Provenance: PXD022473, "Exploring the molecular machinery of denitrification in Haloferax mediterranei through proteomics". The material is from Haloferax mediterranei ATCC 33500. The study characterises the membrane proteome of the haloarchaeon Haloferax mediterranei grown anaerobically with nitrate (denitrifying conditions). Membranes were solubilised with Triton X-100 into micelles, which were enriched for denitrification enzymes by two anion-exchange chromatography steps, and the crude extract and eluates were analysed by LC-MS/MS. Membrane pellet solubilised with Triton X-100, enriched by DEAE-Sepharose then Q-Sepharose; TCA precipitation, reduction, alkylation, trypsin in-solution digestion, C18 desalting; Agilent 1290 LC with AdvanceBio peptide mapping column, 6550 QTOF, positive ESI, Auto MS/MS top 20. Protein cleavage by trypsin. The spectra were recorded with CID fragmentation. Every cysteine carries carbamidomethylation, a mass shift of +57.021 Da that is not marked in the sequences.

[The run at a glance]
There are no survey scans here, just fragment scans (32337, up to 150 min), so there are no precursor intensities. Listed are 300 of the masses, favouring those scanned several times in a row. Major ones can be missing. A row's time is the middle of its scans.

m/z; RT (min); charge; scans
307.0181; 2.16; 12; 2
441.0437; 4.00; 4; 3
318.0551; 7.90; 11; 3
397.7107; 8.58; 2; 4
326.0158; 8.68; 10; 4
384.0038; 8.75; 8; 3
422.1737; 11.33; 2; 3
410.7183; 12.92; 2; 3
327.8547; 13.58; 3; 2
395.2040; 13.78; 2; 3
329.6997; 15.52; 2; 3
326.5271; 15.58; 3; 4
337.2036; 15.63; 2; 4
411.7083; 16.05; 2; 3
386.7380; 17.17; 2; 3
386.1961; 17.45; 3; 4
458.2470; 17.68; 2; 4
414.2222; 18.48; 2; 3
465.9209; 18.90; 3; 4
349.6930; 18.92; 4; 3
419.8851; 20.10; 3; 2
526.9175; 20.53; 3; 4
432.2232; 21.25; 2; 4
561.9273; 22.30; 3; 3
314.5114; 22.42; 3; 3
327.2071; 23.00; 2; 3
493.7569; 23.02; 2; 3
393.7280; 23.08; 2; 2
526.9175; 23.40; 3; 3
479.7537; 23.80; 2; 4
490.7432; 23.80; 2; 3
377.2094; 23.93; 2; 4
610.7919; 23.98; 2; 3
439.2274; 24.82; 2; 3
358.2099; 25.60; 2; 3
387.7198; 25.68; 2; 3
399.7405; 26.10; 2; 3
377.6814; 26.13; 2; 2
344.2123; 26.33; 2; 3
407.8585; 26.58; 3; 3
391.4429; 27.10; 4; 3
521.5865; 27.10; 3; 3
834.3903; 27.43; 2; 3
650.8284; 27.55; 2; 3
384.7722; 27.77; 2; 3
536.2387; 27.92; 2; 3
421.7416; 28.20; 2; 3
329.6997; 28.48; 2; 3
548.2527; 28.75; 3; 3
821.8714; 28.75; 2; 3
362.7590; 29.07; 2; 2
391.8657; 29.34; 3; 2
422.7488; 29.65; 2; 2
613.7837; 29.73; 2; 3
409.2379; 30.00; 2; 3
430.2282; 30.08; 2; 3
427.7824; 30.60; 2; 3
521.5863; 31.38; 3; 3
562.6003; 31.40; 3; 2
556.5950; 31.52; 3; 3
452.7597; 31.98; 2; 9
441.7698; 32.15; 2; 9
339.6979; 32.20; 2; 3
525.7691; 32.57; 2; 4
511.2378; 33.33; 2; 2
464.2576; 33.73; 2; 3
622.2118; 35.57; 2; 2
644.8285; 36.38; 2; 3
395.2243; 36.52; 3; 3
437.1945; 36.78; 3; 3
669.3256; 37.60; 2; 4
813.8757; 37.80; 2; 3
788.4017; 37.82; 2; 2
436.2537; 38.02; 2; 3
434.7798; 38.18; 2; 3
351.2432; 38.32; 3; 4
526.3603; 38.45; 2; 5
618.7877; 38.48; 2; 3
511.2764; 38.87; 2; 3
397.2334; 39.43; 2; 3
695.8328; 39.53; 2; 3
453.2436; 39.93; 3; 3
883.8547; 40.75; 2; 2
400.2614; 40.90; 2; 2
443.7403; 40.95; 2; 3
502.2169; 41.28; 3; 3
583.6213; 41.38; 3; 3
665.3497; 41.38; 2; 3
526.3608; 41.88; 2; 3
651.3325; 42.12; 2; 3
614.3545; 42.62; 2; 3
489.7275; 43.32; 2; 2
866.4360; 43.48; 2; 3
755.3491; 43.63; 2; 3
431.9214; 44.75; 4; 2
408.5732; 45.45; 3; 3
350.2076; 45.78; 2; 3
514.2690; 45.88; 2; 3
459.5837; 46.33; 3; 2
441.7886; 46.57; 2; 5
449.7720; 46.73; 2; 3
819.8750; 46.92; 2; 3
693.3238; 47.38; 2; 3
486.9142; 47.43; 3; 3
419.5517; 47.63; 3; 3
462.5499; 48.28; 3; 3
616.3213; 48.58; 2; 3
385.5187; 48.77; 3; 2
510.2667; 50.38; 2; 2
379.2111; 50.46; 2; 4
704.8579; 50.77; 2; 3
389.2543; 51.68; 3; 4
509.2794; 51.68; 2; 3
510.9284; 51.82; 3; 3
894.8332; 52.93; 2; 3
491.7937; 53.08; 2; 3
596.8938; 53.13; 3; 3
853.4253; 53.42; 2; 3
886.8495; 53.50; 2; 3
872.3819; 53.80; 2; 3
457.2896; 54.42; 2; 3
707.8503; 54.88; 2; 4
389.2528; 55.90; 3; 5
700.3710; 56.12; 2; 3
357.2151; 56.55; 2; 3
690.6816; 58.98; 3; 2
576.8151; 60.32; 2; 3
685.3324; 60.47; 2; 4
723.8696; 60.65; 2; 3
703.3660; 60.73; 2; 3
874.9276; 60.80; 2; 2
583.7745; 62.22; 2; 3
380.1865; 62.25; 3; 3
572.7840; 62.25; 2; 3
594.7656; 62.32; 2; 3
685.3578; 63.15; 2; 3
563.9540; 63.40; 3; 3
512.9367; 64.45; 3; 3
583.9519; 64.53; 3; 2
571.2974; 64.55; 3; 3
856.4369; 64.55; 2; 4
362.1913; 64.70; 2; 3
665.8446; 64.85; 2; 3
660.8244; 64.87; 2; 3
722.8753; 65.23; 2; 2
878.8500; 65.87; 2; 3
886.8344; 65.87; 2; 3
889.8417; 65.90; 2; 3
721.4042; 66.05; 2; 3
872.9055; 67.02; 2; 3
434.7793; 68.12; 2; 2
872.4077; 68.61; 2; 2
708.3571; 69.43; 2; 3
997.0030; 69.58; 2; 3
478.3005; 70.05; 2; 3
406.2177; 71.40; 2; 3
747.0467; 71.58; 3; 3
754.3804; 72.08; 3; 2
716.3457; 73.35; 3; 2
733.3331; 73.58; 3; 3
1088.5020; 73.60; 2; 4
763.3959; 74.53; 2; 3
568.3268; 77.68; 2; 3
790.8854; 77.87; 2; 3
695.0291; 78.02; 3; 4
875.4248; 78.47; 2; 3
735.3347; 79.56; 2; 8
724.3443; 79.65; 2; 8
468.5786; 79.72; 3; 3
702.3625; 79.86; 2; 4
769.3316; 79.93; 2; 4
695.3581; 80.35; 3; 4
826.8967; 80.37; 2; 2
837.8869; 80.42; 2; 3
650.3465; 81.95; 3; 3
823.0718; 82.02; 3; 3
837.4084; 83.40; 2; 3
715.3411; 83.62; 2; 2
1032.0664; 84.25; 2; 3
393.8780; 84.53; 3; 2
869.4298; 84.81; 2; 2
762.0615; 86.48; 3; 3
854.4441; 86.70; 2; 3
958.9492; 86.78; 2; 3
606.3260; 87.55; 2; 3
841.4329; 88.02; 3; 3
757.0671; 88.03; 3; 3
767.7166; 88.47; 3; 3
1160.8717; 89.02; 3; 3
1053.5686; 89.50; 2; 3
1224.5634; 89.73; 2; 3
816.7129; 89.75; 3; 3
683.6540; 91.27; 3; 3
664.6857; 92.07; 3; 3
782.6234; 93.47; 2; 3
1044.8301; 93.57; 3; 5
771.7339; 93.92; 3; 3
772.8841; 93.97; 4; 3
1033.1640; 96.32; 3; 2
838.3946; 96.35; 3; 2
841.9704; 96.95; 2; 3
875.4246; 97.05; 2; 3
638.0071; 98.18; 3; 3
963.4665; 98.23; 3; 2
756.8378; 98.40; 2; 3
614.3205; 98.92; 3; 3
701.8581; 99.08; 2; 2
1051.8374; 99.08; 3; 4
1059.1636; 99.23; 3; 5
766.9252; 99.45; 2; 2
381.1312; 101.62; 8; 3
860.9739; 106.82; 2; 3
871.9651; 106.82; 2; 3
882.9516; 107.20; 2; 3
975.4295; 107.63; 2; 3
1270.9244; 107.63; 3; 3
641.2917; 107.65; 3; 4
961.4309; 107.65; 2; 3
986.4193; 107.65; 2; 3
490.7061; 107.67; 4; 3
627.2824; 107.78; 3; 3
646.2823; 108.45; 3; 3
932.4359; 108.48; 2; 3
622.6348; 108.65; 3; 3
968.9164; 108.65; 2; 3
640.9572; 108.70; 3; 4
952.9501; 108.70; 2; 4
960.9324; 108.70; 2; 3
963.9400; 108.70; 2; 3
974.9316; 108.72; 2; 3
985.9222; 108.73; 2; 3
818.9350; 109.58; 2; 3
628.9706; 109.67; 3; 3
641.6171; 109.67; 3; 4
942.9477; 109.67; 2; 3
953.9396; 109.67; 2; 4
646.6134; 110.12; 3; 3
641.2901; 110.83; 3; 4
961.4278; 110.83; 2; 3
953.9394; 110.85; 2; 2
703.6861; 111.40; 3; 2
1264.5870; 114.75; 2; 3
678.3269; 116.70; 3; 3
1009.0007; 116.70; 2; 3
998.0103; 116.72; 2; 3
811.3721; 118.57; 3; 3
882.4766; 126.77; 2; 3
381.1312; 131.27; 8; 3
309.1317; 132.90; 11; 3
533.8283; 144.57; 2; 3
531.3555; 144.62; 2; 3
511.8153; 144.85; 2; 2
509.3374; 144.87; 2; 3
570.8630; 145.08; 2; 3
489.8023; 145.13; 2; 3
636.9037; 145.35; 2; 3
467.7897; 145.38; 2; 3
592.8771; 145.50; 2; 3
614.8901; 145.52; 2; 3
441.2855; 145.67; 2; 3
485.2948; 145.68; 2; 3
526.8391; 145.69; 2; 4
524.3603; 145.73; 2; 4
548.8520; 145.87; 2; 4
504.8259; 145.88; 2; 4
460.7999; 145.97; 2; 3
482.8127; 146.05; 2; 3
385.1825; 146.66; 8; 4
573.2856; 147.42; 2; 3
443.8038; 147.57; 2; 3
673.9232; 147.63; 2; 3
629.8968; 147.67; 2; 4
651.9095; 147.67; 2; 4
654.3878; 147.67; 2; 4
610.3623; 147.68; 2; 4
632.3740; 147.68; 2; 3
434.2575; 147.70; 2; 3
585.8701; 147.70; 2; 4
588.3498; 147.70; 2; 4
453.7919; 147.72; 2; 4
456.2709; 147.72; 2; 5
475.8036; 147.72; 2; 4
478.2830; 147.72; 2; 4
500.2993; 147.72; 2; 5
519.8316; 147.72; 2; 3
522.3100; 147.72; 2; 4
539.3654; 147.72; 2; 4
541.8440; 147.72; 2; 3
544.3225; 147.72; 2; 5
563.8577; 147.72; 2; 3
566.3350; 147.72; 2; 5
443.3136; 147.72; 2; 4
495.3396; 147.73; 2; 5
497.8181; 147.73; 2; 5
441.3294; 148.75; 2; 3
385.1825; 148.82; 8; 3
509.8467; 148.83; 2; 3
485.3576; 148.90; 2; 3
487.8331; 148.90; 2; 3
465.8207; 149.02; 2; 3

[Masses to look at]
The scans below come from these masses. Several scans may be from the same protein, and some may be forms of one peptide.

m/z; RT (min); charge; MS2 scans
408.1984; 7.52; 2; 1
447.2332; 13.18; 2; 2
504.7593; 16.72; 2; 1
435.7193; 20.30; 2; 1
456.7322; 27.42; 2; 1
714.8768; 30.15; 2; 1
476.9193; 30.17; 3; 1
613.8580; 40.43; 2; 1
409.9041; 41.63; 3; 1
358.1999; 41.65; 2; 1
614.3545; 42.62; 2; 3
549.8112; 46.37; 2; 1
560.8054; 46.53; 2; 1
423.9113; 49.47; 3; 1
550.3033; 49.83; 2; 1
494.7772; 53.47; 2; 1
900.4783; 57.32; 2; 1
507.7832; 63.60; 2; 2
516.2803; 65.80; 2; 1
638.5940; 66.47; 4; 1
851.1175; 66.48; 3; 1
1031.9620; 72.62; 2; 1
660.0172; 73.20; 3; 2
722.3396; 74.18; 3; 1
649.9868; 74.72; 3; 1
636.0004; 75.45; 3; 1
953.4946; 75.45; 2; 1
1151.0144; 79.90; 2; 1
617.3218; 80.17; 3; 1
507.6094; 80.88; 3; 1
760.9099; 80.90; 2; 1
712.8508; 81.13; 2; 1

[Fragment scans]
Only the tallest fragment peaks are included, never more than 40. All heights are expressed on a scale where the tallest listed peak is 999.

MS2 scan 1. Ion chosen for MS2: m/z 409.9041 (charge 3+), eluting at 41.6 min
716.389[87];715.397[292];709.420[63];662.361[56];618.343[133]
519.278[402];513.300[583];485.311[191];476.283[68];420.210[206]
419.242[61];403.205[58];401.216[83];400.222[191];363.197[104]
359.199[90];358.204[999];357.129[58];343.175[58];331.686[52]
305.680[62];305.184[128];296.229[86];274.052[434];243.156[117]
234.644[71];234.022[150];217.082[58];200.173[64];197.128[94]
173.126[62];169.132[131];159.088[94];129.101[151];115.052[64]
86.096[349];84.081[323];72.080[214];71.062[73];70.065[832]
Possible peptides: {"KVN(deam)GIPVVDGTK": "high, 95%"}
From: Nitrous-oxide reductase (nosZ, I3R9L6)
Peak labels: 70.07 [imm. P] | 72.08 [imm. V] | 84.08 [imm. K-NH3] | 86.10 [imm. L/I] | 129.10 [y1-H2O] | 169.13 [int PV-CO] | 197.13 [int PV] | 200.17 [a2] | 305.18 [y3] | 305.68 [b6++] | 358.20 [y7++] | 400.22 [b4] | 420.21 [y4] | 485.31 [a5] | 513.30 [b5] | 519.28 [y5] | 618.34 [y6] | 709.42 [b7] | 715.40 [y7]

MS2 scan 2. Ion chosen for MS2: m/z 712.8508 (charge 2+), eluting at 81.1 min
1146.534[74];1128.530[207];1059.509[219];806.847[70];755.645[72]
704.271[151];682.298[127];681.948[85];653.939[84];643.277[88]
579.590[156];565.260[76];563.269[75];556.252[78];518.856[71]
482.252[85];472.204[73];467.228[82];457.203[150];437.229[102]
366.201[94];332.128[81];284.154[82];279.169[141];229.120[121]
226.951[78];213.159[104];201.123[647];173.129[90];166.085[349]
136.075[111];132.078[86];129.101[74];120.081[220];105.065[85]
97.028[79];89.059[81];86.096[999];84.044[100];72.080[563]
Possible peptides: {"DINNPDKYVSLF": "low, 50%", "something unlisted": "low, 50%"}
From: Nitrous-oxide reductase (nosZ, I3R9L6), if the peptide is right
Peak labels: 72.08 [imm. V] | 86.10 [imm. L/I] | 120.08 [imm. F] | 136.08 [imm. Y] | 166.09 [y1] | 201.12 [a2] | 229.12 [b2] | 279.17 [y2] | 366.20 [y3] | 457.20 [b4] | 472.20 [b8-NH3++] | 565.26 [b10-NH3++] | 1059.51 [b9] | 1128.53 [b10-H2O] | 1146.53 [b10]

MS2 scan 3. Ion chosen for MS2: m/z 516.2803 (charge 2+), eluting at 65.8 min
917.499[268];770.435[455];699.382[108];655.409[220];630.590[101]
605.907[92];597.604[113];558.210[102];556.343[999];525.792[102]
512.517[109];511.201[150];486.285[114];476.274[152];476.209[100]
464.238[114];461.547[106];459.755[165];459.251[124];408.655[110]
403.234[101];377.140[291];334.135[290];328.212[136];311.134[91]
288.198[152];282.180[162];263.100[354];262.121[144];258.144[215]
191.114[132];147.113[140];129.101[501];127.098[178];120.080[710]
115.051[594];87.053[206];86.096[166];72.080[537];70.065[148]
Possible peptides: {"(carb)-AFDVPAIQK": "moderate, 75%", "something unlisted": "very low, 25%"}
From: Nitrous-oxide reductase (nosZ, I3R9L6), if the peptide is right
Peak labels: 70.07 [imm. P] | 72.08 [imm. V] | 86.10 [imm. L/I] | 87.05 [a1] | 115.05 [b1] | 120.08 [imm. F] | 129.10 [y1-H2O] | 147.11 [y1] | 258.14 [y2-NH3] | 262.12 [b2] | 263.10 [int FD] | 282.18 [int PAI] | 328.21 [y6++] | 377.14 [b3] | 459.25 [y8++] | 476.21 [b4] | 556.34 [y5] | 655.41 [y6] | 770.44 [y7] | 917.50 [y8]

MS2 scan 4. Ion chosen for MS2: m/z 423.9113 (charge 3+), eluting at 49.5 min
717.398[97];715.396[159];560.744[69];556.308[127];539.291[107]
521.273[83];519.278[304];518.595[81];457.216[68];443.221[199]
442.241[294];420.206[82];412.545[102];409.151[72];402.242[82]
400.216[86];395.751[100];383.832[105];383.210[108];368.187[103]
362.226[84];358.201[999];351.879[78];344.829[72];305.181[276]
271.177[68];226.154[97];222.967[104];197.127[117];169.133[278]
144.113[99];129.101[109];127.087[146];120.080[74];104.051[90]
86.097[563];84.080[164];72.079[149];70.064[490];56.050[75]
Relative to scan 1, the neutral mass is about 42.02 Da heavier. Recurring here: scan 1's y3, y4, y5, y7 and y7++. Moved by the same mass: scan 1's b4 to 442.24.
Possible peptides: {"K(carb)VNGIPVVDGTK": "high, 85%", "something unlisted": "very low, 15%"}
From: Nitrous-oxide reductase (nosZ, I3R9L6)
Peak labels: 70.06 [imm. P] | 72.08 [imm. V] | 84.08 [imm. K-NH3] | 86.10 [imm. L/I] | 127.09 [b2-H2O++] | 129.10 [y1-H2O] | 144.11 [a1] | 169.13 [int PV-CO] | 197.13 [int PV] | 271.18 [b2] | 305.18 [y3] | 358.20 [y7++] | 368.19 [b3-NH3] | 420.21 [y4] | 442.24 [b4] | 519.28 [y5] | 715.40 [y7]

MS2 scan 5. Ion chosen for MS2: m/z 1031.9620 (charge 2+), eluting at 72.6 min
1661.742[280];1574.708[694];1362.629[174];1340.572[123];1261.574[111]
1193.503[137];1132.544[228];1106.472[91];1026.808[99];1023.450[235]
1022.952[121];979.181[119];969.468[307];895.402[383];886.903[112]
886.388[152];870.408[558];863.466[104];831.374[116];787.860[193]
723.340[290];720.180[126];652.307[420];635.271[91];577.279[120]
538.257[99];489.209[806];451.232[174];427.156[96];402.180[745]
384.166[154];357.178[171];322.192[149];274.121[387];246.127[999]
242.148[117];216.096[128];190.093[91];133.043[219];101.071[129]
Possible peptides: {"CIQSPDTEYVFANSEFR": "very high, 99%"}
From: Nitrous-oxide reductase (nosZ, I3R9L6)
Peak labels: 101.07 [imm. Q] | 133.04 [a1] | 216.10 [int QS] | 242.15 [int IQ] | 246.13 [a2] | 274.12 [b2] | 322.19 [y2] | 384.17 [b3-H2O] | 402.18 [b3] | 451.23 [y3] | 489.21 [b4] | 538.26 [y4] | 635.27 [y5-NH3] | 652.31 [y5] | 723.34 [y6] | 787.86 [y13++] | 831.37 [y14++] | 870.41 [y7] | 886.39 [y15-H2O++] | 886.90 [y15-NH3++] | 895.40 [y15++] | 969.47 [y8] | 1022.95 [p-H2O++] | 1023.45 [p-NH3++] | 1132.54 [y9] | 1193.50 [b10] | 1261.57 [y10] | 1340.57 [b11] | 1362.63 [y11] | 1574.71 [y13] | 1661.74 [y14]

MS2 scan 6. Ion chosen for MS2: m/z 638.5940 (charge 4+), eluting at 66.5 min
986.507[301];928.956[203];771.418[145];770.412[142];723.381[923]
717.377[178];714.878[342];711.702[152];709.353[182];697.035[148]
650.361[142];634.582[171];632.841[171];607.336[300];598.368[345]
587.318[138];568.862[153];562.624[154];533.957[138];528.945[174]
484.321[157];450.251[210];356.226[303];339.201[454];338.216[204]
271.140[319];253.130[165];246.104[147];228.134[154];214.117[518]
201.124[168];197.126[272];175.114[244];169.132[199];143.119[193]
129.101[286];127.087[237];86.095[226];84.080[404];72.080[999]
Possible peptides: {"VNGIPVVDGTK(carb)ESSLNKGDNPIVR": "very low, 30%", "something unlisted": "moderate, 70%"}
From: Nitrous-oxide reductase (nosZ, I3R9L6), if the peptide is right
Peak labels: 72.08 [imm. V] | 84.08 [imm. K-NH3] | 86.10 [imm. L/I] | 169.13 [int PV-CO] | 197.13 [int PV] | 201.12 [int SL] | 214.12 [b2] | 228.13 [int LN] | 253.13 [b3-H2O] | 271.14 [b3] | 356.23 [int LNK] | 484.32 [y4] | 533.96 [y14+++] | 598.37 [y5] | 650.36 [y12++] | 714.88 [y13++] | 723.38 [y20+++] | 770.41 [y7] | 986.51 [y18++]

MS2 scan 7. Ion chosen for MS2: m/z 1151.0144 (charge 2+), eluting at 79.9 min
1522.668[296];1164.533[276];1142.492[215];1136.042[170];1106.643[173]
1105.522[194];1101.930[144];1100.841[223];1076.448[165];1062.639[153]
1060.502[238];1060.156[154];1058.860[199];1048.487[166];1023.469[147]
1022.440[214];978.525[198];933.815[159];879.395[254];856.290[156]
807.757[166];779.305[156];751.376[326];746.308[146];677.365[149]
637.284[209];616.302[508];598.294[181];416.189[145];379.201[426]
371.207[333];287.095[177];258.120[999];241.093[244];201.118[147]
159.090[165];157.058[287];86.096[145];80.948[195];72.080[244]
Possible peptides: {"WAISSAYNDEEGVEIEEMTK": "high, 90%"}
From: Nitrous-oxide reductase (nosZ, I3R9L6)
Peak labels: 72.08 [imm. V] | 86.10 [imm. L/I] | 159.09 [imm. W] | 258.12 [b2] | 371.21 [b3] | 379.20 [y3] | 598.29 [b6-H2O] | 616.30 [b6] | 637.28 [y5] | 879.40 [y7] | 1022.44 [y18++] | 1142.49 [p-NH3++] | 1164.53 [y10] | 1522.67 [y13]

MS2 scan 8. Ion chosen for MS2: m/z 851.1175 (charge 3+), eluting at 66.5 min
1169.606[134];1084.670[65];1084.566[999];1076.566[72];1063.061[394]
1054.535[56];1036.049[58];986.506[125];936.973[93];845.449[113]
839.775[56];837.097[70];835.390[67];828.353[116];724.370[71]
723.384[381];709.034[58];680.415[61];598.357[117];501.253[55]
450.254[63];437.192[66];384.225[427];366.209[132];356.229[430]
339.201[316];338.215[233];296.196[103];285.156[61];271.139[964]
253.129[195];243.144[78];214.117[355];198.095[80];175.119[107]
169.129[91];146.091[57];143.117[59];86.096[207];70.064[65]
Possible peptides: {"VNGIPVVDGTK(carb)ESSLNKGDNPIVR": "very low, 25%", "something unlisted": "moderate, 75%"}
From: Nitrous-oxide reductase (nosZ, I3R9L6), if the peptide is right
Peak labels: 70.06 [imm. P] | 86.10 [imm. L/I] | 175.12 [y1] | 214.12 [b2] | 243.14 [a3] | 253.13 [b3-H2O] | 271.14 [b3] | 285.16 [int NGI] | 296.20 [int PVV] | 356.23 [a4] | 366.21 [b4-H2O] | 384.23 [b4] | 598.36 [y5] | 845.45 [p-NH3+++] | 936.97 [y17++] | 986.51 [y18++] | 1036.05 [y19++] | 1084.57 [y20++] | 1169.61 [y22++]

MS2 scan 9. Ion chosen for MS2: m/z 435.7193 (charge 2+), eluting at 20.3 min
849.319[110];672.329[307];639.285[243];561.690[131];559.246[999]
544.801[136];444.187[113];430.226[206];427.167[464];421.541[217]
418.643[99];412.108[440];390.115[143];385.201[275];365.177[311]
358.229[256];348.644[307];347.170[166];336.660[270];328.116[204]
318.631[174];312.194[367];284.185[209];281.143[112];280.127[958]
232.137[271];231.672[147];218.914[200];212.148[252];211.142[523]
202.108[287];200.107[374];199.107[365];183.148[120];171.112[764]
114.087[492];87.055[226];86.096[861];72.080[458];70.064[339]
Possible peptides: {"TPLPN(deam)DGR": "high, 95%"}
From: Nitrous-oxide reductase (nosZ, I3R9L6)
Peak labels: 70.06 [imm. P] | 86.10 [imm. L/I] | 171.11 [a2] | 183.15 [int PL-CO] | 199.11 [b2] | 211.14 [int PL] | 232.14 [y2] | 280.13 [y5++] | 312.19 [b3] | 328.12 [int PN(deam)D] | 347.17 [y3] | 385.20 [y7++] | 444.19 [y4-H2O] | 559.25 [y5] | 672.33 [y6]

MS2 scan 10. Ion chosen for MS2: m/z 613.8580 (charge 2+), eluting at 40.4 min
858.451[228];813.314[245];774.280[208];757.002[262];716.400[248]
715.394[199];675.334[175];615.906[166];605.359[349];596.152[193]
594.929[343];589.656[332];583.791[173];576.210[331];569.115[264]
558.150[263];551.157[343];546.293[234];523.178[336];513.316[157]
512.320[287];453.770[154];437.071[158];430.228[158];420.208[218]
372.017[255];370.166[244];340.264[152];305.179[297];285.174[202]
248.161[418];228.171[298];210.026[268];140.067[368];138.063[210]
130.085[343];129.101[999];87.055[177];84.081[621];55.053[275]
Against scan 1, this peptide measures about 0.99 Da lighter. The peaks in common include that scan's y3, y4 and y7. Moved by the same mass: that scan's b5 to 512.32.
Possible peptides: {"KVNGIPVVDGTK": "high, 90%"}
From: Nitrous-oxide reductase (nosZ, I3R9L6)
Peak labels: 84.08 [imm. K-NH3] | 87.06 [imm. N] | 129.10 [y1-H2O] | 130.09 [y1-NH3] | 228.17 [b2] | 248.16 [y2] | 305.18 [y3] | 420.21 [y4] | 512.32 [b5] | 715.39 [y7]

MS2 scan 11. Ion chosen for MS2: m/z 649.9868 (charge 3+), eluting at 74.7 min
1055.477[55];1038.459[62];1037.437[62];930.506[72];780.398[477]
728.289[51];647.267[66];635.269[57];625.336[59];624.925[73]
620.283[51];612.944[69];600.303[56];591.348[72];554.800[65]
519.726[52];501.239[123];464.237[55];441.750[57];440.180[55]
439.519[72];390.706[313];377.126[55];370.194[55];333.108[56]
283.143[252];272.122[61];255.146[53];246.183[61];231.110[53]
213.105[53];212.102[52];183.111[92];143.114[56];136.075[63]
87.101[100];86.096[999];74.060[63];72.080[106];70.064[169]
Possible peptides: {"YFETDAITNIPNVQSVH": "low, 55%", "something unlisted": "low, 45%"}
From: Nitrous-oxide reductase (nosZ, I3R9L6), if the peptide is right
Peak labels: 70.06 [imm. P] | 72.08 [imm. V] | 74.06 [imm. T] | 86.10 [imm. L/I] | 136.08 [imm. Y] | 212.10 [int PN] | 255.15 [y2] | 283.14 [a2] | 390.71 [y7++] | 440.18 [b3] | 554.80 [y10++] | 625.34 [int PNVQSV] | 780.40 [y7] | 1037.44 [b9-H2O] | 1038.46 [b9-NH3] | 1055.48 [b9]

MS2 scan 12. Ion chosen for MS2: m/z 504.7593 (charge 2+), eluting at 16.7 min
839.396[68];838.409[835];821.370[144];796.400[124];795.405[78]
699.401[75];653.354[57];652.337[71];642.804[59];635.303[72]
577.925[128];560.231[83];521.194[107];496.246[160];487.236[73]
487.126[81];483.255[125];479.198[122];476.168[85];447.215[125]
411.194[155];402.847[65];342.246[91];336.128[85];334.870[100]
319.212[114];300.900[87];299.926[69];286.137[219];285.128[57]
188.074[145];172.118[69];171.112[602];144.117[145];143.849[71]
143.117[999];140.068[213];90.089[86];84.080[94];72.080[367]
Possible peptides: unassigned

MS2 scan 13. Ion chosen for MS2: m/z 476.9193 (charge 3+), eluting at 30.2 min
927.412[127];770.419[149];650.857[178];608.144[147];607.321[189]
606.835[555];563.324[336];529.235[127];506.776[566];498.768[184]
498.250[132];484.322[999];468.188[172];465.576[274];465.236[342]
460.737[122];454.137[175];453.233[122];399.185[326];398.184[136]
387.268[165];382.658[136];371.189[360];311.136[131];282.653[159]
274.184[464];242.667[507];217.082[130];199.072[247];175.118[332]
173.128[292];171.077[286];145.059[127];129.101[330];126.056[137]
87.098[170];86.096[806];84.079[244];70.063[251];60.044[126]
Possible peptides: {"ESSLNKGDNPIVR": "very high, 99%"}
From: Nitrous-oxide reductase (nosZ, I3R9L6)
Peak labels: 60.04 [imm. S] | 70.06 [imm. P] | 84.08 [imm. K-NH3] | 86.10 [imm. L/I] | 87.10 [imm. L/I isotope] | 175.12 [y1] | 199.07 [b2-H2O] | 217.08 [b2] | 242.67 [y4++] | 274.18 [y2] | 387.27 [y3] | 399.19 [b4-H2O] | 484.32 [y4] | 506.78 [y9++] | 563.32 [y10++] | 606.84 [y11++] | 770.42 [y7] | 927.41 [b9-H2O]

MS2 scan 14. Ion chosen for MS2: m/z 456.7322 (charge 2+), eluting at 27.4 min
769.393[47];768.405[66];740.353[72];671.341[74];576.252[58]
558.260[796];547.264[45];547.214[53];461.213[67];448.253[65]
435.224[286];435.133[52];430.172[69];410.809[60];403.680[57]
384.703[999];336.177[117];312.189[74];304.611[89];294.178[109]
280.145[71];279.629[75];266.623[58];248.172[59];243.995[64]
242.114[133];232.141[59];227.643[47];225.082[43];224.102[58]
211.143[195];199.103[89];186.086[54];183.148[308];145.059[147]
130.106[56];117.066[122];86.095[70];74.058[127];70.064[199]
Possible peptides: {"(carb)-TPLPNDGR": "high, 85%", "something unlisted": "very low, 15%"}
From: Nitrous-oxide reductase (nosZ, I3R9L6)
Peak labels: 70.06 [imm. P] | 86.10 [imm. L/I] | 117.07 [a1] | 145.06 [b1] | 183.15 [int PL-CO] | 211.14 [int PL] | 224.10 [b2-H2O] | 232.14 [y2] | 242.11 [b2] | 336.18 [y6++] | 384.70 [y7++] | 461.21 [y4] | 558.26 [y5] | 671.34 [y6] | 768.41 [y7]

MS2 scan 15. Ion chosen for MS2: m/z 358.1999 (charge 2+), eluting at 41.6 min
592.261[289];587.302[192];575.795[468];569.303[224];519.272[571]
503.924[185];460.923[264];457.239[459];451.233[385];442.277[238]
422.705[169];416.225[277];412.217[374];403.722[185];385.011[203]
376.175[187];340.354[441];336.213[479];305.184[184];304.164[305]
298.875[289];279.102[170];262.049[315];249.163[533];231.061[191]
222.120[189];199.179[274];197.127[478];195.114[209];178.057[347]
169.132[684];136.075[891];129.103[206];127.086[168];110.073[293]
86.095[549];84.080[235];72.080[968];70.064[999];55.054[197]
Possible peptides: unknown

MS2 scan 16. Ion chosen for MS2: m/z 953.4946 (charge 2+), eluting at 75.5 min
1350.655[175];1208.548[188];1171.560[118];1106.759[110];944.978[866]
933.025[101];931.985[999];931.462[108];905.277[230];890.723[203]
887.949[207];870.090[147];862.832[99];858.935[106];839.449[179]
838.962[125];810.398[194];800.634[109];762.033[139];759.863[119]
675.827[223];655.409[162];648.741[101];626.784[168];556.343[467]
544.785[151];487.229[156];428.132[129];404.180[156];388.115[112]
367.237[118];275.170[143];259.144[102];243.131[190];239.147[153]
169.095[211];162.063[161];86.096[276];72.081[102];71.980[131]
Possible peptides: no peptide assigned

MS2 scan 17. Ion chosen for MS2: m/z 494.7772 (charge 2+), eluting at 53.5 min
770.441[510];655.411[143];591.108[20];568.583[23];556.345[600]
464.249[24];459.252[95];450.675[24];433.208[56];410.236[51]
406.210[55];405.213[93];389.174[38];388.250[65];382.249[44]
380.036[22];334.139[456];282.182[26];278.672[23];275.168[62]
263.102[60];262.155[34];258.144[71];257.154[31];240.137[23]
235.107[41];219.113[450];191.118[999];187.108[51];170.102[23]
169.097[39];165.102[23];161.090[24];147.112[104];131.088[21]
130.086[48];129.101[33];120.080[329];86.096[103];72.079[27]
Possible peptides: {"AFDVPAIQK": "very high, 99%"}
From: Nitrous-oxide reductase (nosZ, I3R9L6)
Peak labels: 72.08 [imm. V] | 86.10 [imm. L/I] | 120.08 [imm. F] | 129.10 [y1-H2O] | 130.09 [y1-NH3] | 147.11 [y1] | 169.10 [int PA] | 191.12 [a2] | 219.11 [b2] | 235.11 [int FD-CO] | 258.14 [y2-NH3] | 263.10 [int FD] | 275.17 [y2] | 278.67 [y5++] | 282.18 [int PAI] | 334.14 [b3] | 388.25 [y3] | 405.21 [a4] | 410.24 [int PAIQ] | 433.21 [b4] | 459.25 [y8++] | 556.35 [y5] | 655.41 [y6] | 770.44 [y7]

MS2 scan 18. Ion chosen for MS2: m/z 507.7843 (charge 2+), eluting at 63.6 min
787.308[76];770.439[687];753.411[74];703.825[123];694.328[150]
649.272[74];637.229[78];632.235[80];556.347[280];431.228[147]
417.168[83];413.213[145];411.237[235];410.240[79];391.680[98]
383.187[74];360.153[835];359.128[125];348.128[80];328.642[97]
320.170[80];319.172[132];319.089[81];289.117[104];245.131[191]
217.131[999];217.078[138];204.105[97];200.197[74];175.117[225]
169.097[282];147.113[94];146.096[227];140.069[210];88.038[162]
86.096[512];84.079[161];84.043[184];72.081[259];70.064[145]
Compared with scan 17, the neutral mass is about 26.01 Da heavier. The peaks in common include scan 17's y1, y5 and y7. Moved by the same mass: scan 17's b2 to 245.13, b3 to 360.15.
Possible peptides: {"(+26)-AFDVPAIQK": "moderate, 70%", "something unlisted": "very low, 30%"}
From: Nitrous-oxide reductase (nosZ, I3R9L6), if the peptide is right
Peak labels: 70.06 [imm. P] | 72.08 [imm. V] | 86.10 [imm. L/I] | 147.11 [y1] | 169.10 [int PA] | 217.13 [a2] | 245.13 [b2] | 360.15 [b3] | 410.24 [int PAIQ] | 556.35 [y5] | 753.41 [y7-NH3] | 770.44 [y7]

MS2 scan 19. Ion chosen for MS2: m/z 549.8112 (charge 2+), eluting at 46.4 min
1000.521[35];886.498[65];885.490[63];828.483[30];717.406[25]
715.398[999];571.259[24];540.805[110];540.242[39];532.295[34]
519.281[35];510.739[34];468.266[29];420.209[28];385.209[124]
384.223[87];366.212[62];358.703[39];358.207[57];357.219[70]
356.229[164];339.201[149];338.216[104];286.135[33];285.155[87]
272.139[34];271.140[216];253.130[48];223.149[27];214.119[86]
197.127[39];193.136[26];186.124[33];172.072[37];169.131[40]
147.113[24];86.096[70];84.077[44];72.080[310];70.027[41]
Compared with scan 10, this peptide measures about 128.09 Da lighter. The peaks in common include that scan's y4 and y7. Shifted by that mass: scan 10's b5 to 384.22 (b4 here).
Possible peptides: {"VNGIPVVDGTK": "very high, 99%"}
From: Nitrous-oxide reductase (nosZ, I3R9L6)
Peak labels: 72.08 [imm. V] | 86.10 [imm. L/I] | 147.11 [y1] | 172.07 [int NG] | 186.12 [a2] | 197.13 [int PV] | 214.12 [b2] | 253.13 [b3-H2O] | 271.14 [b3] | 285.16 [int NGI] | 356.23 [a4] | 366.21 [b4-H2O] | 384.22 [b4] | 420.21 [y4] | 519.28 [y5] | 540.81 [p-H2O++] | 715.40 [y7] | 828.48 [y8]

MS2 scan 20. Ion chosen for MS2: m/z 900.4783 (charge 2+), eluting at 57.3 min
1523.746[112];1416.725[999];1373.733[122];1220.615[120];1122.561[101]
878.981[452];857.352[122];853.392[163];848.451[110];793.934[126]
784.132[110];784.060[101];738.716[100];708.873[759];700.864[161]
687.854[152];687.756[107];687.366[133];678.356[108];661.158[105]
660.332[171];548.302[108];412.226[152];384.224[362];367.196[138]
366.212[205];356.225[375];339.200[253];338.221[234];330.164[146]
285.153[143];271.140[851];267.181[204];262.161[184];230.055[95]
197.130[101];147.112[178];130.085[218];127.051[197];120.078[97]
Against scan 19, the neutral mass is about 701.33 Da heavier. Shared peaks include scan 19's b3, b4 and y1. Shifted by that mass: scan 19's y5 to 1220.62 (y11 here), y7 to 1416.73 (y13 here).
Possible peptides: {"VNGIPVVDGTK(carb)ESSLNK": "moderate, 80%", "something unlisted": "very low, 20%"}
From: Nitrous-oxide reductase (nosZ, I3R9L6), if the peptide is right
Peak labels: 130.09 [y1-NH3] | 147.11 [y1] | 197.13 [int PV] | 271.14 [b3] | 285.15 [int NGI] | 366.21 [b4-H2O] | 367.20 [b4-NH3] | 384.22 [b4] | 548.30 [y5] | 660.33 [y12++] | 708.87 [y13++] | 793.93 [y15++] | 848.45 [y7] | 1220.62 [y11] | 1416.73 [y13]

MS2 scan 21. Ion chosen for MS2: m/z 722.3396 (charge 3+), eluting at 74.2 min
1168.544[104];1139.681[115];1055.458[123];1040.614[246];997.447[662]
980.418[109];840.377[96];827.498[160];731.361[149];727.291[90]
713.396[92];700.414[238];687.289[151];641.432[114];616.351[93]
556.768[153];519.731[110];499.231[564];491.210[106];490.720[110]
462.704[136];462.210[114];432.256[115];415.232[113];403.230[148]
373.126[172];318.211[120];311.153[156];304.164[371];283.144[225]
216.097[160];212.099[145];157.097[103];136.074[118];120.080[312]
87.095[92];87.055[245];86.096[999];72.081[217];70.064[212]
Possible peptides: {"YFETDAITNIPNVQSVHGC": "high, 90%"}
From: Nitrous-oxide reductase (nosZ, I3R9L6)
Peak labels: 70.06 [imm. P] | 72.08 [imm. V] | 86.10 [imm. L/I] | 87.06 [imm. N] | 120.08 [imm. F] | 136.07 [imm. Y] | 216.10 [int TN] | 283.14 [a2] | 373.13 [y3] | 490.72 [y9-NH3++] | 499.23 [y9++] | 687.29 [y6] | 727.29 [b6] | 840.38 [b7] | 980.42 [y9-NH3] | 997.45 [y9] | 1055.46 [b9] | 1168.54 [b10]

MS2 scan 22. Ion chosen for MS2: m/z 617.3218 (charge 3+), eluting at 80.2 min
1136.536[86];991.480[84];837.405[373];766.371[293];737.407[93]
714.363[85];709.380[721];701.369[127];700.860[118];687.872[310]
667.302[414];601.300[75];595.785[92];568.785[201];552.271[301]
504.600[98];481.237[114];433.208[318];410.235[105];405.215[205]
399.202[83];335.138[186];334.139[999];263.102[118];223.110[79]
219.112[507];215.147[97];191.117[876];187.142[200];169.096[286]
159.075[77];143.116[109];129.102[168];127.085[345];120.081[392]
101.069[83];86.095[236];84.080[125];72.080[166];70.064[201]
Compared with scan 17, the neutral mass is about 861.40 Da heavier. The peaks in common include scan 17's b2, b3 and b4. Moved by the same mass, divided by the ion's charge: that scan's y5++ to 709.38 (y13++ here).
Possible peptides: {"AFDVPAIQK(carb)AVDAGNYK": "high, 90%"}
From: Nitrous-oxide reductase (nosZ, I3R9L6)
Peak labels: 70.06 [imm. P] | 72.08 [imm. V] | 84.08 [imm. K-NH3] | 86.10 [imm. L/I] | 101.07 [imm. Q] | 120.08 [imm. F] | 129.10 [y1-H2O] | 169.10 [int PA] | 191.12 [a2] | 219.11 [b2] | 263.10 [int FD] | 334.14 [b3] | 405.22 [a4] | 433.21 [b4] | 481.24 [y4] | 552.27 [y5] | 568.79 [y10++] | 601.30 [b6] | 667.30 [y6] | 700.86 [y13-NH3++] | 709.38 [y13++] | 766.37 [y7] | 837.41 [y8] | 991.48 [y9-NH3]

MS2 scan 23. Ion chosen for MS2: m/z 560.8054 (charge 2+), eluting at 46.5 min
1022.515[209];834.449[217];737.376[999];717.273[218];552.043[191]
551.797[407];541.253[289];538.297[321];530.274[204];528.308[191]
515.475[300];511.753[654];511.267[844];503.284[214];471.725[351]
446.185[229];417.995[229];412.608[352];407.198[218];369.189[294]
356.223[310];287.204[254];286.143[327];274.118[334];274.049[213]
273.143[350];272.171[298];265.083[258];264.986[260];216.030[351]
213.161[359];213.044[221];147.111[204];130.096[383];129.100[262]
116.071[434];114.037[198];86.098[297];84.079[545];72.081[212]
Possible peptides: no confident match

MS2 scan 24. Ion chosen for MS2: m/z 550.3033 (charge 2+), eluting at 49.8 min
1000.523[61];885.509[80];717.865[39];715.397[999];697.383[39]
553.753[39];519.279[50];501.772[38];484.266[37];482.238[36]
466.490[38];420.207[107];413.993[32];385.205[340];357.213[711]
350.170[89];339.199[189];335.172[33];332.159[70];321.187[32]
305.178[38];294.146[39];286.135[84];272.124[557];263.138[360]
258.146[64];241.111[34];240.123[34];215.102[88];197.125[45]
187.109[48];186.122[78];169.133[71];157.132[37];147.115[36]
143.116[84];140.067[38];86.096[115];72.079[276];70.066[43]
Against scan 19, this peptide measures about 0.98 Da heavier. Shared peaks include that scan's y1, y4, y5 and y7. Moved by the same mass: scan 19's b2 to 215.10, b3 to 272.12, b4 to 385.21.
Possible peptides: {"VN(deam)GIPVVDGTK": "very high, 99%"}
From: Nitrous-oxide reductase (nosZ, I3R9L6)
Peak labels: 70.07 [imm. P] | 72.08 [imm. V] | 86.10 [imm. L/I] | 147.12 [y1] | 187.11 [a2] | 215.10 [b2] | 272.12 [b3] | 305.18 [y3] | 357.21 [a4] | 385.21 [b4] | 420.21 [y4] | 519.28 [y5] | 697.38 [y7-H2O] | 715.40 [y7] | 885.51 [y9] | 1000.52 [y10]

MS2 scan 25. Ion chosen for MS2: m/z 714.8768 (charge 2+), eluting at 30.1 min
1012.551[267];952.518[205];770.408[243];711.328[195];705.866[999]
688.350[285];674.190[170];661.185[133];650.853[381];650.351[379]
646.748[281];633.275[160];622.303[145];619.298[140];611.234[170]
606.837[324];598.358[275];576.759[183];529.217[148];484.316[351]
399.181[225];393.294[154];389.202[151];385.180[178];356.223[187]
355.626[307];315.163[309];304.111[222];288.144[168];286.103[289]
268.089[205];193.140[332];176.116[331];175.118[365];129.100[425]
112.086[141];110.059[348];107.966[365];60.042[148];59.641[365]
Same neutral mass as scan 13, at another charge and at about the same time. Shared peaks include scan 13's y1, y4, y7 and y11++.
Possible peptides: {"ESSLNKGDNPIVR": "very high, 99%"}
From: Nitrous-oxide reductase (nosZ, I3R9L6)
Peak labels: 112.09 [imm. R-NH3] | 175.12 [y1] | 286.10 [b3-H2O] | 304.11 [b3] | 315.16 [int SLN] | 399.18 [b4-H2O] | 484.32 [y4] | 598.36 [y5] | 606.84 [y11++] | 619.30 [b12-NH3++] | 650.35 [y12++] | 650.85 [y12++ isotope] | 705.87 [p-H2O++] | 770.41 [y7] | 1012.55 [y9]

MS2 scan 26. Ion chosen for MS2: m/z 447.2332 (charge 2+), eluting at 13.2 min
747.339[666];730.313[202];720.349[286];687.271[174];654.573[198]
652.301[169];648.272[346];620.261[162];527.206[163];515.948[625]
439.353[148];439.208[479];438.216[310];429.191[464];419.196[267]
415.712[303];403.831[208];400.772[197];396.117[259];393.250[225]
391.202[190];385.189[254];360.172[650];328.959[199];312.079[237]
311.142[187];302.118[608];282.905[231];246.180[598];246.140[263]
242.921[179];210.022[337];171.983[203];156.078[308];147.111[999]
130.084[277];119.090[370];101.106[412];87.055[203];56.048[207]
Possible peptides: {"NDRDFVK": "high, 85%", "something unlisted": "very low, 15%"}
From: Nitrous-oxide reductase (nosZ, I3R9L6)
Peak labels: 87.06 [a1] | 101.11 [imm. K] | 130.08 [y1-NH3] | 147.11 [y1] | 246.18 [y2] | 393.25 [y3] | 438.22 [p-H2O++] | 648.27 [b5] | 730.31 [b6-NH3] | 747.34 [b6]

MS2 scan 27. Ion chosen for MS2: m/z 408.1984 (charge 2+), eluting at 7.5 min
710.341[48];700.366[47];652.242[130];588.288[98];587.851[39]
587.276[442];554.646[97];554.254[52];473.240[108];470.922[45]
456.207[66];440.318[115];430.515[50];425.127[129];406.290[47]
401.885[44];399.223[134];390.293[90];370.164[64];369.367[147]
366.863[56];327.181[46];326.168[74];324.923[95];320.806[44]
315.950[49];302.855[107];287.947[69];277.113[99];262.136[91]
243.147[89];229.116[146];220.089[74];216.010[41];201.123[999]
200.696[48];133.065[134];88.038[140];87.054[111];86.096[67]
Possible peptides: {"DINNPDK": "high, 95%"}
From: Nitrous-oxide reductase (nosZ, I3R9L6)
Peak labels: 86.10 [imm. L/I] | 87.05 [imm. N] | 88.04 [a1] | 201.12 [a2] | 229.12 [b2] | 262.14 [y2] | 456.21 [y4-NH3] | 473.24 [y4] | 554.25 [b5] | 587.28 [y5] | 700.37 [y6]

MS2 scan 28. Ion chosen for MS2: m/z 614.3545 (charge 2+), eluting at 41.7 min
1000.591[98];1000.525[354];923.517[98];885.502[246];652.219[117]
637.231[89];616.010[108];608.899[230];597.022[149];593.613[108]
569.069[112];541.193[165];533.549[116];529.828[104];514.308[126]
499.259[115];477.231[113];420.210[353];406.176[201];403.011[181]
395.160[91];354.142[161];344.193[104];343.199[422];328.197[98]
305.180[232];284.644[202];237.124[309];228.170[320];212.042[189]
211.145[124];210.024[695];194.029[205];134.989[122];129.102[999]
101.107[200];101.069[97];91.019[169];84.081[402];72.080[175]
Possible peptides: {"KVN(deam)GIPVVDGTK": "low, 40%", "something unlisted": "low, 60%"}
From: Nitrous-oxide reductase (nosZ, I3R9L6), if the peptide is right
Peak labels: 72.08 [imm. V] | 84.08 [imm. K-NH3] | 101.11 [a1] | 129.10 [y1-H2O] | 211.15 [b2-NH3] | 228.17 [b2] | 305.18 [y3] | 343.20 [b3] | 420.21 [y4] | 885.50 [y9] | 923.52 [b9] | 1000.53 [y10]

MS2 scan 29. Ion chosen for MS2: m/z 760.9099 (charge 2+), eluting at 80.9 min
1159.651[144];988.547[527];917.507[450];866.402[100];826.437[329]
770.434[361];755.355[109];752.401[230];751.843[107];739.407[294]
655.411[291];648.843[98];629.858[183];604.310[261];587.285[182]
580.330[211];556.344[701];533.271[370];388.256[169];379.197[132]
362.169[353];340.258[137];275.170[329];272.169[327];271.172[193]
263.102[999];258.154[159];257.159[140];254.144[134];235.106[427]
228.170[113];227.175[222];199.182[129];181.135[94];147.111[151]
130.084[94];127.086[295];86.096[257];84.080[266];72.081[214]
Relative to scan 17, this peptide measures about 532.27 Da heavier. Recurring here: scan 17's y1, y2, y3, y5, y6 and y7. Shifted by that mass: scan 17's b3 to 866.40 (b7 here).
Possible peptides: {"DFVK(carb)AFDVPAIQK": "high, 90%"}
From: Nitrous-oxide reductase (nosZ, I3R9L6)
Peak labels: 72.08 [imm. V] | 84.08 [imm. K-NH3] | 86.10 [imm. L/I] | 130.08 [y1-NH3] | 147.11 [y1] | 235.11 [a2] | 257.16 [y2-H2O] | 263.10 [b2] | 275.17 [y2] | 362.17 [b3] | 388.26 [y3] | 533.27 [b4] | 556.34 [y5] | 580.33 [y10++] | 587.29 [b5-NH3] | 604.31 [b5] | 629.86 [y11++] | 655.41 [y6] | 752.40 [p-NH3++] | 770.43 [y7] | 866.40 [b7] | 917.51 [y8] | 988.55 [y9] | 1159.65 [y10]

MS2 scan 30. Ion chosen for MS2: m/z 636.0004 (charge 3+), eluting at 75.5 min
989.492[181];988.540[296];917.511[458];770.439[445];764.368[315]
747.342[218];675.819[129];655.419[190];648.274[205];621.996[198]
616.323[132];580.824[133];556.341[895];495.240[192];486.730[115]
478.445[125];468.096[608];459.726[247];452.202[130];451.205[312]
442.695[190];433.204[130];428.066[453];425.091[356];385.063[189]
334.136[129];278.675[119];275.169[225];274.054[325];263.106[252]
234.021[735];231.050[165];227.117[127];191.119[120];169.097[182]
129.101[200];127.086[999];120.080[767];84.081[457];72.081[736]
Relative to scan 29, this peptide measures about 385.17 Da heavier. Shared peaks include that scan's y2, y5, y6, y7, y8 and y9. Moved by the same mass: scan 29's b2 to 648.27 (b5 here), b3 to 747.34 (b6 here), b5 to 989.49 (b8 here).
Possible peptides: {"NDRDFVK(carb)AFDVPAIQK": "high, 90%"}
From: Nitrous-oxide reductase (nosZ, I3R9L6)
Peak labels: 72.08 [imm. V] | 84.08 [imm. K-NH3] | 120.08 [imm. F] | 129.10 [y1-H2O] | 169.10 [int PA] | 275.17 [y2] | 278.68 [y5++] | 334.14 [int AFD] | 433.20 [int AFDV] | 451.21 [b7-NH3++] | 459.73 [b7++] | 486.73 [b8-NH3++] | 495.24 [b8++] | 556.34 [y5] | 648.27 [b5] | 655.42 [y6] | 675.82 [b11++] | 747.34 [b6] | 770.44 [y7] | 917.51 [y8] | 988.54 [y9] | 989.49 [b8]

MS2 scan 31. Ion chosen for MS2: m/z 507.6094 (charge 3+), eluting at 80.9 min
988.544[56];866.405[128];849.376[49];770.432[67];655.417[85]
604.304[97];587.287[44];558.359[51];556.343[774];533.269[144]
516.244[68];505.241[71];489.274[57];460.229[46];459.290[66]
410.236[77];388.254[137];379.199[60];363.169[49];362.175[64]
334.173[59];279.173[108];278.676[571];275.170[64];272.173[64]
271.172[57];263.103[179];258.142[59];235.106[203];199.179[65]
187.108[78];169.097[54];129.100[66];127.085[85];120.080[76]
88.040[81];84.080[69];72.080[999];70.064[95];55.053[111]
The same neutral mass as scan 29, in a different charge state and at about the same time. Recurring here: that scan's b5, b7, y2, y3, y5, y6, y7 and y9.
Possible peptides: {"DFVK(carb)AFDVPAIQK": "high, 90%"}
From: Nitrous-oxide reductase (nosZ, I3R9L6)
Peak labels: 70.06 [imm. P] | 72.08 [imm. V] | 84.08 [imm. K-NH3] | 88.04 [a1] | 120.08 [imm. F] | 129.10 [y1-H2O] | 169.10 [int PA] | 235.11 [a2] | 258.14 [y2-NH3] | 263.10 [b2] | 275.17 [y2] | 278.68 [y5++] | 334.17 [a3] | 388.25 [y3] | 410.24 [int PAIQ] | 459.29 [y4] | 505.24 [int K(carb)AFD] | 516.24 [b4-NH3] | 533.27 [b4] | 556.34 [y5] | 587.29 [b5-NH3] | 604.30 [b5] | 655.42 [y6] | 770.43 [y7] | 849.38 [b7-NH3] | 866.41 [b7] | 988.54 [y9]

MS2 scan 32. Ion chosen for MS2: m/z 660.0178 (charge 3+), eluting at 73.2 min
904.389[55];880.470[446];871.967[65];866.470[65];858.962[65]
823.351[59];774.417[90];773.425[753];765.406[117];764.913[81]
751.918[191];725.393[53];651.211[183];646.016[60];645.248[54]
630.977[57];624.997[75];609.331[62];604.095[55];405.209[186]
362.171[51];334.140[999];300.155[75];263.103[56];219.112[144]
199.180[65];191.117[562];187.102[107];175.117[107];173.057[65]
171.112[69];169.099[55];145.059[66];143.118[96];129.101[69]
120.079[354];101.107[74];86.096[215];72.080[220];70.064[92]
Possible peptides: not identified

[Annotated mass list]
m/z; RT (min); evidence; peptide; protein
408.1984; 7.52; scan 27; DINNPDK; nosZ
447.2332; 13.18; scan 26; NDRDFVK; nosZ
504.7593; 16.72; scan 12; unknown; -
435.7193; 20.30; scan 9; TPLPN(deam)DGR; nosZ
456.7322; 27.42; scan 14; (carb)-TPLPNDGR; nosZ
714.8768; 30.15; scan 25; ESSLNKGDNPIVR; nosZ
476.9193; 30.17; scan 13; ESSLNKGDNPIVR; nosZ
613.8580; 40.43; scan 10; KVNGIPVVDGTK; nosZ
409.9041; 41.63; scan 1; KVN(deam)GIPVVDGTK; nosZ
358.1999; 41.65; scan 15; unknown; -
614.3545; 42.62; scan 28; KVN(deam)GIPVVDGTK (only a guess); nosZ, if the peptide is right
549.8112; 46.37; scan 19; VNGIPVVDGTK; nosZ
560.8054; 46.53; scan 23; unknown; -
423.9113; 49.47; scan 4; K(carb)VNGIPVVDGTK; nosZ
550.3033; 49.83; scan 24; VN(deam)GIPVVDGTK; nosZ
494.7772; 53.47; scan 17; AFDVPAIQK; nosZ
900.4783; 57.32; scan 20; VNGIPVVDGTK(carb)ESSLNK (uncertain); nosZ, if the peptide is right
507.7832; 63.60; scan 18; (+26)-AFDVPAIQK (uncertain); nosZ, if the peptide is right
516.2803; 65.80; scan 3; (carb)-AFDVPAIQK (uncertain); nosZ, if the peptide is right
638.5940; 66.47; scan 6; VNGIPVVDGTK(carb)ESSLNKGDNPIVR (only a guess); nosZ, if the peptide is right
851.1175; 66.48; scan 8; VNGIPVVDGTK(carb)ESSLNKGDNPIVR (only a guess); nosZ, if the peptide is right
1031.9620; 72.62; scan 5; CIQSPDTEYVFANSEFR; nosZ
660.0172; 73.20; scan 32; unknown; -
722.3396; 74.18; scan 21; YFETDAITNIPNVQSVHGC; nosZ
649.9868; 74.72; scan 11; YFETDAITNIPNVQSVH (uncertain); nosZ, if the peptide is right
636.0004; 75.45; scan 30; NDRDFVK(carb)AFDVPAIQK; nosZ
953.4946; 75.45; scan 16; unknown; -
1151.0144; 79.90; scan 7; WAISSAYNDEEGVEIEEMTK; nosZ
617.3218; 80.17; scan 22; AFDVPAIQK(carb)AVDAGNYK; nosZ
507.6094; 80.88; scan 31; DFVK(carb)AFDVPAIQK; nosZ
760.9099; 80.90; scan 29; DFVK(carb)AFDVPAIQK; nosZ
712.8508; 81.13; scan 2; DINNPDKYVSLF (uncertain); nosZ, if the peptide is right

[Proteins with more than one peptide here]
- Scans 1, 4, 5, 7, 9, 10, 13, 14, 17, 19, 21, 22, 24, 25, 26, 27, 29, 30 and 31: 13 peptides of Nitrous-oxide reductase (nosZ, I3R9L6). These scans cover residues 201-251 and 287-355 of its 670 residues. Scans 2, 3, 6, 8, 11, 18, 20 and 28 may belong here too.